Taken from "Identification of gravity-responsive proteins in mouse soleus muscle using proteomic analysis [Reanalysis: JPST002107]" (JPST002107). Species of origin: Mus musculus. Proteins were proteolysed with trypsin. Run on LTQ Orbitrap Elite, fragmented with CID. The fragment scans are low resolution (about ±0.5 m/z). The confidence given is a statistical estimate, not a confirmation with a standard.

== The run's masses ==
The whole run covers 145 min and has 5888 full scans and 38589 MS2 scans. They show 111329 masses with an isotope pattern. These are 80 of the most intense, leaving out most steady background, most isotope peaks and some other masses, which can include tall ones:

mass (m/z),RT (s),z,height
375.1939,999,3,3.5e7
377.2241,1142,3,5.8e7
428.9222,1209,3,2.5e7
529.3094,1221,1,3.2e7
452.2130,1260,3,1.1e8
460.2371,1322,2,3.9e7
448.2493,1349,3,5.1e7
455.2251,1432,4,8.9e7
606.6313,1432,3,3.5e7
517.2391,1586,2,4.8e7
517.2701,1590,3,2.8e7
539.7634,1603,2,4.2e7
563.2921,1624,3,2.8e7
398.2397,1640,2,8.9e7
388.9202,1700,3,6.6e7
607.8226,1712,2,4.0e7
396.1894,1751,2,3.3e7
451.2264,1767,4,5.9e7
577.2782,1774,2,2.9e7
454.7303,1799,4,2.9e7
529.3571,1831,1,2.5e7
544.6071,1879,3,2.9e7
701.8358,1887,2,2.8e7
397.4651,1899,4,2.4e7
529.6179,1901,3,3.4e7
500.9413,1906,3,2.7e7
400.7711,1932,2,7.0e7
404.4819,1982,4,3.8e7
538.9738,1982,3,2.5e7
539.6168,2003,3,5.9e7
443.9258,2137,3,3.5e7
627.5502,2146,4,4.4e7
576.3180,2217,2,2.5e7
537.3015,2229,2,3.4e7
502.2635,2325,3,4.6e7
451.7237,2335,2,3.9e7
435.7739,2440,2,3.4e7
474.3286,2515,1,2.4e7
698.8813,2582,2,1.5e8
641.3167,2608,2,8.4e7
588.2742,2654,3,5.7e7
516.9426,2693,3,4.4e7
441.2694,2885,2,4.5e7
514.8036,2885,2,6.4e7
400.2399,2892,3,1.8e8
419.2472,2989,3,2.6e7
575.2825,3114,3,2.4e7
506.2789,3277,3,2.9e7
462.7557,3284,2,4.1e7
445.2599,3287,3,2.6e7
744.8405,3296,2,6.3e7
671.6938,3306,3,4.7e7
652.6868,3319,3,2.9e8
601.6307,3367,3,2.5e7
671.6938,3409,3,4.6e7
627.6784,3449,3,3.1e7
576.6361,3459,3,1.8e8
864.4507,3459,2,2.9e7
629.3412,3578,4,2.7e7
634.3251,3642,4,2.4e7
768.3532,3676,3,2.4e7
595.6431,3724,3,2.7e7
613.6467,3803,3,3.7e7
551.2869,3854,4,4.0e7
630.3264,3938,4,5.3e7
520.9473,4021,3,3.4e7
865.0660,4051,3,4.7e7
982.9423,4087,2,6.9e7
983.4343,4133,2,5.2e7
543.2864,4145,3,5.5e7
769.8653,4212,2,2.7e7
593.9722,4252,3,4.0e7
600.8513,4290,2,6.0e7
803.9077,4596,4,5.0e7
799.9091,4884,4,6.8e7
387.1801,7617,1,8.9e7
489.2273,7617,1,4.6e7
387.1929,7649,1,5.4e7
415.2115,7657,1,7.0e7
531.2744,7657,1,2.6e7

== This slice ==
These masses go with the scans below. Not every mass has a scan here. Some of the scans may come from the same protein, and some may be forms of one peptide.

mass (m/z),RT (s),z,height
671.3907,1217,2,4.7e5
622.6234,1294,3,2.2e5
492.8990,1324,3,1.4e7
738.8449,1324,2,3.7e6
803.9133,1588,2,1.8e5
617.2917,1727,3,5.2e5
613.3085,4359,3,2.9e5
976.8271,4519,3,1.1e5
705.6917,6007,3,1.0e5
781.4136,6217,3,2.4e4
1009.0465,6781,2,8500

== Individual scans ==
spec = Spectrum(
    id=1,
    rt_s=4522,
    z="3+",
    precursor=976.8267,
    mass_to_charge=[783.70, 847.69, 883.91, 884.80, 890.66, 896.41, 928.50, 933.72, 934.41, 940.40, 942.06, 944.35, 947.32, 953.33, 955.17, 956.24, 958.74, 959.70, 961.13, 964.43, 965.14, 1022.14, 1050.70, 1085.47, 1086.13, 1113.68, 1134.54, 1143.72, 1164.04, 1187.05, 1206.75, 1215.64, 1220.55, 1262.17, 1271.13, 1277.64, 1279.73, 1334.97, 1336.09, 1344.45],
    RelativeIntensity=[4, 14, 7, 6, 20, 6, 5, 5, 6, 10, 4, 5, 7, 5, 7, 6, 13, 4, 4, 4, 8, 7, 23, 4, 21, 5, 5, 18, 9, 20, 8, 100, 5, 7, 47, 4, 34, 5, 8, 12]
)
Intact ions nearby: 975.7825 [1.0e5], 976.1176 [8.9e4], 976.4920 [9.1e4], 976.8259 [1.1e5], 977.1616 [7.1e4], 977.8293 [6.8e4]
Putative IDs:
1. AGLEQGSDAGYLAESQ[Deamidated]KFGELALTKESK	uncertain, 45%
Source protein: Trifunctional enzyme subunit alpha, mitochondrial (Hadha, Q8BMS1), if the peptide is right
Peak labels:
m/z 883.91: y16++
m/z 890.66: y25-H2O+++
m/z 940.40: y17++
m/z 1022.14: y18++
m/z 1050.70: y19++
m/z 1086.13: y20++
m/z 1143.72: y21++
m/z 1187.05: y22++
m/z 1215.64: y23++
m/z 1271.13: y24-NH3++ or y24-H2O++
m/z 1279.73: y24++
m/z 1344.45: y25++

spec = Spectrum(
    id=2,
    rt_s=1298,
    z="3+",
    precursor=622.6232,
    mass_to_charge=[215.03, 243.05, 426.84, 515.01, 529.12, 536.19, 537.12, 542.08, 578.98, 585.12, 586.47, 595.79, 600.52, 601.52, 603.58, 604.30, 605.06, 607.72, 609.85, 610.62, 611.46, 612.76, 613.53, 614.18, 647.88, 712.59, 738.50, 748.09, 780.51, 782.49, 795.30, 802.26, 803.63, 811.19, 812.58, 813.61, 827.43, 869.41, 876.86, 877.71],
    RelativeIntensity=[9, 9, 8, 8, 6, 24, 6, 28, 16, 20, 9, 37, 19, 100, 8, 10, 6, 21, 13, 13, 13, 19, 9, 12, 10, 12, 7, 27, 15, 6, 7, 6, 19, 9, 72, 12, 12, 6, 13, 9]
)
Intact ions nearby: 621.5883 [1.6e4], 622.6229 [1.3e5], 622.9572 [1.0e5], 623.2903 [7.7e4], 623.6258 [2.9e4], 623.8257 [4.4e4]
Putative IDs:
1. LEEAEK[Carbamidomethyl]AADESERGM[Oxidation]K	outside chance, 20%
2. LEEAEKAADESE[Carbamidomethyl]RGM[Oxidation]K	outside chance, 10%
The site of the modification is ambiguous.
Source protein: Tropomyosin beta chain (Tpm2, P58774) (or a close relative), if the peptide is right
Peak labels (best match):
m/z 215.03: a2
m/z 243.05: b2
m/z 542.08: y14+++
m/z 585.12: y15+++
m/z 647.88: y11++
m/z 712.59: y12++
m/z 748.09: y13++
m/z 812.58: y14++
m/z 876.86: y15++

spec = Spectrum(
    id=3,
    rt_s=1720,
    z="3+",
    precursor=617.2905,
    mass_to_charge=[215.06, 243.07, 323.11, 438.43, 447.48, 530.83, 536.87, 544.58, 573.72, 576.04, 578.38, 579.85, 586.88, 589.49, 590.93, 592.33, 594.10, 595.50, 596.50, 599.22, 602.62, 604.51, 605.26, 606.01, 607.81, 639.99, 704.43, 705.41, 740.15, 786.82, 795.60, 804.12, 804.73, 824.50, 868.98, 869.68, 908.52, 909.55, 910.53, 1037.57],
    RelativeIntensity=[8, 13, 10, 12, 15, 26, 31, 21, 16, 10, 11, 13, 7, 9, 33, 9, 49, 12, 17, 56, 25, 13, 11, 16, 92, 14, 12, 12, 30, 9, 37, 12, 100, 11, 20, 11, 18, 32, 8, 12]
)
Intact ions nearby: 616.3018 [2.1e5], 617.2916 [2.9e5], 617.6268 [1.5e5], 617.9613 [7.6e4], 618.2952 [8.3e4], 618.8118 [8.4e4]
Putative IDs:
1. LEEAEKAADESE[Carbamidomethyl]RGMK	outside chance, 25%
2. LEEAEKAADE[Carbamidomethyl]SERGMK	outside chance, 25%
3. LEEAEK[Carbamidomethyl]AADESERGMK	outside chance, 10%
4. LEEAEKAAD[Carbamidomethyl]ESERGMK	outside chance, 5%
The site of the modification is ambiguous.
Source protein: Tropomyosin beta chain (Tpm2, P58774) (or a close relative), if the peptide is right
Peak labels (best match):
m/z 215.06: a2
m/z 243.07: b2
m/z 447.48: y7++
m/z 536.87: y14+++
m/z 576.04: y10++
m/z 578.38: b11-H2O++
m/z 579.85: y15+++
m/z 639.99: y11++
m/z 704.43: y12++
m/z 740.15: y13++
m/z 786.82: b14++
m/z 795.60: y14-H2O++
m/z 804.73: y14++
m/z 824.50: b8-H2O
m/z 868.98: y15++

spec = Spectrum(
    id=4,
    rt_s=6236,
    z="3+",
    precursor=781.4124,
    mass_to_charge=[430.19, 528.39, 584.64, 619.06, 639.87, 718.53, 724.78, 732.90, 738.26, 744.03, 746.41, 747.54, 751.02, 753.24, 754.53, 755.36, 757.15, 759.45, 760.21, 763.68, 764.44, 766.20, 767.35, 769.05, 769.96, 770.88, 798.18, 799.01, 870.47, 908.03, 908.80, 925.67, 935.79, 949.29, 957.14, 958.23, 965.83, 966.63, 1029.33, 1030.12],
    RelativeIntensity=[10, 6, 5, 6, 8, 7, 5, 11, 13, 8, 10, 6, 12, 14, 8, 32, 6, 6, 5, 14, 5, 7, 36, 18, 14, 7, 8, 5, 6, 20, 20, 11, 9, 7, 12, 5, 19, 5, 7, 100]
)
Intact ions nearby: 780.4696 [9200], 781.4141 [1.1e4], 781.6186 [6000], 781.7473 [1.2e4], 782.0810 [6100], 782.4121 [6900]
Putative IDs:
1. [Carbamyl]-LKGADPEDVITGAFKVLDPEGK	outside chance, 25%
2. LK[Carbamyl]GADPEDVITGAFKVLDPEGK	outside chance, 10%
The site of the modification is ambiguous.
Source protein: Myosin regulatory light chain 11 (Myl11, P97457), if the peptide is right
Peak labels (best match):
m/z 430.19: y4
m/z 528.39: b5
m/z 732.90: b21+++
m/z 754.53: b7
m/z 908.03: y17++
m/z 957.14: b18++
m/z 965.83: y18++

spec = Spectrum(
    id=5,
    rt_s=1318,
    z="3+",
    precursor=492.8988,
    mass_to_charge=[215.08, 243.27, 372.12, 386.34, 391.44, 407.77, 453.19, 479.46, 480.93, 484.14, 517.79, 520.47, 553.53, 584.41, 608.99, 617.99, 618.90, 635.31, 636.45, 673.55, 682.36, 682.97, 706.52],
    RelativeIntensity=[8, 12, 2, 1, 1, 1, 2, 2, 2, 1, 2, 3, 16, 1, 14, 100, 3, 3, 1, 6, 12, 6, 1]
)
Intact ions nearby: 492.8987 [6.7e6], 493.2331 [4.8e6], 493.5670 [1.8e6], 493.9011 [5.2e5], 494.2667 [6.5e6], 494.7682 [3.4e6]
Putative IDs:
1. LEEAEKAADESER	secure, 99%
Source protein: Tropomyosin beta chain (Tpm2, P58774) (or a close relative)
Peak labels:
m/z 243.27: b2
m/z 517.79: y9++
m/z 520.47: y4
m/z 553.53: y10++
m/z 608.99: y11-H2O++
m/z 617.99: y11++
m/z 635.31: y5
m/z 636.45: y5 isotope
m/z 673.55: y12-H2O++
m/z 682.36: y12++

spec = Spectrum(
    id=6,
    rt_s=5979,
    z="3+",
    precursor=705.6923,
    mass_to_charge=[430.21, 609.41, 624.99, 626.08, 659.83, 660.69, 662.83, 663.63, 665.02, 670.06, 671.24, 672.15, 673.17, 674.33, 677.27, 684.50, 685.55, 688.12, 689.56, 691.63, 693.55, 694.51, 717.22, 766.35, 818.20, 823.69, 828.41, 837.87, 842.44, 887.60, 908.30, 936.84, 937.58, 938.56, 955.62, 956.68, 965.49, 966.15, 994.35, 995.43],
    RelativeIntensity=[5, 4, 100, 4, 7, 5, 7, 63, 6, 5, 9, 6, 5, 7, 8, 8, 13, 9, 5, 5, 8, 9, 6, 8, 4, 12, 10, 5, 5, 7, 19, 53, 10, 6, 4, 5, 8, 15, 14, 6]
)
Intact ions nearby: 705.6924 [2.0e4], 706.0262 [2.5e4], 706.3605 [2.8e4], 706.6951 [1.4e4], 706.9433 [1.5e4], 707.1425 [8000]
Putative IDs:
1. GADPEDVITGAFK[Carbamidomethyl]VLDPEGK	uncertain, 50%
2. GADPEDVITGAFKVLD[Carbamidomethyl]PEGK	outside chance, 15%
The site of the modification is ambiguous.
Source protein: Myosin regulatory light chain 11 (Myl11, P97457), if the peptide is right
Peak labels (best match):
m/z 430.21: y4
m/z 609.41: y11++
m/z 624.99: y17+++
m/z 659.83: y12++
m/z 671.24: b13-H2O++ or b13-NH3++
m/z 766.35: y14++
m/z 823.69: y15++
m/z 936.84: y17++
m/z 955.62: b10
m/z 956.68: b18++
m/z 994.35: y18++

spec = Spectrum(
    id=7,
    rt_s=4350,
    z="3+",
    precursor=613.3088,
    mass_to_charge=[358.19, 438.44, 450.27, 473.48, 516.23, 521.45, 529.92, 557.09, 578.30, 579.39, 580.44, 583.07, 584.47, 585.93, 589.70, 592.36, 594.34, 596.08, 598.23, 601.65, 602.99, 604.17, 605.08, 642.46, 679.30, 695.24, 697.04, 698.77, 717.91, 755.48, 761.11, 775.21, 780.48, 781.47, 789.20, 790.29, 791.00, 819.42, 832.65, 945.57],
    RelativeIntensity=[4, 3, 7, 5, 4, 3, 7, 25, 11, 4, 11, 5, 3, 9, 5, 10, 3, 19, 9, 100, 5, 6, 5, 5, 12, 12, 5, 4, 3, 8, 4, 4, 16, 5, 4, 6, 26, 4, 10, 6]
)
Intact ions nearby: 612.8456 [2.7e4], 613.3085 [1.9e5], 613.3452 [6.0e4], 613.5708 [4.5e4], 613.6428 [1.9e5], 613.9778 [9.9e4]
Putative IDs:
1. K[Carbamidomethyl]QFLEELLTTQC[Carbamidomethyl]DR	outside chance, 20%
2. KQFLE[Carbamidomethyl]ELLTTQC[Carbamidomethyl]DR	outside chance, 20%
3. KQFLEE[Carbamidomethyl]LLTTQC[Carbamidomethyl]DR	outside chance, 20%
4. [Carbamidomethyl]-KQFLEELLTTQC[Carbamidomethyl]DR	outside chance, 15%
The site of the modification is ambiguous.
Source protein: Myosin regulatory light chain 11 (Myl11, P97457), if the peptide is right
Peak labels (best match):
m/z 450.27: y3
m/z 473.48: b7++
m/z 529.92: b8++
m/z 578.30: y4
m/z 579.39: y4 isotope
m/z 580.44: b9++
m/z 679.30: y5
m/z 695.24: b11++
m/z 780.48: y6
m/z 781.47: y6 isotope
m/z 832.65: b13++
m/z 945.57: b7

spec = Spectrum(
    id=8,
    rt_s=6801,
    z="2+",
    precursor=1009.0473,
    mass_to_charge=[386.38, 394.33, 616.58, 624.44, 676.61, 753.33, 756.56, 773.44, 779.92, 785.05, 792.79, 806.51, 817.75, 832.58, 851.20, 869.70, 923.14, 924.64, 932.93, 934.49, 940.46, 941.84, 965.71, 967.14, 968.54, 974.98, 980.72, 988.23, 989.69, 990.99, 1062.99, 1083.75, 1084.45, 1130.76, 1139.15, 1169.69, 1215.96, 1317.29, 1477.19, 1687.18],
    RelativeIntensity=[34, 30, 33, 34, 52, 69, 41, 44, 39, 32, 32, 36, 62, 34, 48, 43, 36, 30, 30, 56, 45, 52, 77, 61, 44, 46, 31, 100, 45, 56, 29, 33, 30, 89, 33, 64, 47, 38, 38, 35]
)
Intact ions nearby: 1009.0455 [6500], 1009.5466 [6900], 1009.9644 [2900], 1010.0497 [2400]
Putative IDs:
1. [Gln->pyro-Glu]-QIPTPEDAVTILAGSPLSPK	probable, 90%
Source protein: Nascent polypeptide-associated complex subunit alpha, muscle-specific form (Naca, P70670)
Peak labels:
m/z 756.56: y8
m/z 869.70: y9
m/z 934.49: b9
m/z 1083.75: y11
m/z 1687.18: b17

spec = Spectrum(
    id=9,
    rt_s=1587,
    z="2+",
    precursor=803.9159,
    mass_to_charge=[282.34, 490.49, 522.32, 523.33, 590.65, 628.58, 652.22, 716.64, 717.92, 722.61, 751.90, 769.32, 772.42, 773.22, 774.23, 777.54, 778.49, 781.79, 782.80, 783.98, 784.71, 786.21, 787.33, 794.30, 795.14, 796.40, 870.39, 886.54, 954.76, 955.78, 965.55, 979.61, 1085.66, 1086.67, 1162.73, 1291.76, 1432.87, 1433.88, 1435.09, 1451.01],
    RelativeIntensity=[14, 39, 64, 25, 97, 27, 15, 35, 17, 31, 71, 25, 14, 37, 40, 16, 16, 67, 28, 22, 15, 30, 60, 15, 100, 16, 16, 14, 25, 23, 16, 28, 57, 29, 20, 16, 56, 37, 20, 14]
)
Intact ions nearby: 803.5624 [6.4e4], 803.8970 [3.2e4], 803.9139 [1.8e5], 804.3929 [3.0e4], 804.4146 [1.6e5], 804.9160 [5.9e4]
Putative IDs:
1. [Carbamidomethyl]-LKEAETRAEFAER	outside chance, 35%
2. LK[Carbamidomethyl]EAETRAEFAER	outside chance, 15%
The site of the modification is ambiguous.
Source protein: Tropomyosin beta chain (Tpm2, P58774) (or a close relative), if the peptide is right
Peak labels (best match):
m/z 282.34: b2-NH3
m/z 490.49: y8++
m/z 522.32: y4
m/z 523.33: y4 isotope
m/z 590.65: y10++
m/z 628.58: b5
m/z 722.61: y6
m/z 795.14: precursor-H2O++
m/z 979.61: y8
m/z 1085.66: b9
m/z 1086.67: b9 isotope
m/z 1162.73: y10-NH3
m/z 1291.76: y11-NH3
m/z 1432.87: b12
m/z 1433.88: b12 isotope

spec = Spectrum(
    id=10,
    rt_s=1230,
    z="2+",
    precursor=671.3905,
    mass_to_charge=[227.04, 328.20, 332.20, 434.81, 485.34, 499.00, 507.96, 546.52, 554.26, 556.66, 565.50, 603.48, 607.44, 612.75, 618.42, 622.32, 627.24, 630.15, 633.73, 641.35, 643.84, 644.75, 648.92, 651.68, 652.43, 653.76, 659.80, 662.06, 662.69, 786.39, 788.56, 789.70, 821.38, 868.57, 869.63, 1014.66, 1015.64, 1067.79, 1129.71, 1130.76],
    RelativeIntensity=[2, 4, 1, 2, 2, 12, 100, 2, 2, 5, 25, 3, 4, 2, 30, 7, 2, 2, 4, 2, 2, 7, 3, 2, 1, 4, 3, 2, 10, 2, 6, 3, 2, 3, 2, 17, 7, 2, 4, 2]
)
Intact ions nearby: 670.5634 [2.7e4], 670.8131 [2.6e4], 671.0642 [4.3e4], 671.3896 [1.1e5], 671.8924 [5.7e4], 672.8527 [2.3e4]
Putative IDs:
1. VLDPEGKGTIK[Carbamidomethyl]K	uncertain, 60%
2. VLDPEGK[Carbamidomethyl]GTIKK	outside chance, 10%
The site of the modification is ambiguous.
Source protein: Myosin regulatory light chain 11 (Myl11, P97457), if the peptide is right
Peak labels (best match):
m/z 328.20: b3
m/z 499.00: y9-H2O++
m/z 507.96: y9++
m/z 565.50: y10++
m/z 603.48: y5
m/z 662.69: precursor-H2O++
m/z 788.56: y7
m/z 789.70: y7 isotope
m/z 1014.66: y9
m/z 1015.64: y9 isotope
m/z 1129.71: y10
m/z 1130.76: y10 isotope

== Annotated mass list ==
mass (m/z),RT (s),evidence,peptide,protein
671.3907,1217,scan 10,VLDPEGKGTIK[Carbamidomethyl]K (uncertain),"Myl11, if the peptide is right"
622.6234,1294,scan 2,LEEAEK[Carbamidomethyl]AADESERGM[Oxidation]K (only a guess),"Tpm2 (or a close relative), if the peptide is right"
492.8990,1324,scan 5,LEEAEKAADESER,Tpm2 (or a close relative)
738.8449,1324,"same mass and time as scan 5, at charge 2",LEEAEKAADESER,Tpm2 (or a close relative)
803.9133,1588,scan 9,[Carbamidomethyl]-LKEAETRAEFAER (only a guess),"Tpm2 (or a close relative), if the peptide is right"
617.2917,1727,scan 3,LEEAEKAADESE[Carbamidomethyl]RGMK (only a guess),"Tpm2 (or a close relative), if the peptide is right"
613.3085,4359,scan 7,K[Carbamidomethyl]QFLEELLTTQC[Carbamidomethyl]DR (only a guess),"Myl11, if the peptide is right"
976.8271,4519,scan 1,AGLEQGSDAGYLAESQ[Deamidated]KFGELALTKESK (only a guess),"Hadha, if the peptide is right"
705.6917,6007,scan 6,GADPEDVITGAFK[Carbamidomethyl]VLDPEGK (uncertain),"Myl11, if the peptide is right"
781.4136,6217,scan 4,[Carbamyl]-LKGADPEDVITGAFKVLDPEGK (only a guess),"Myl11, if the peptide is right"
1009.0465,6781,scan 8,[Gln->pyro-Glu]-QIPTPEDAVTILAGSPLSPK,Naca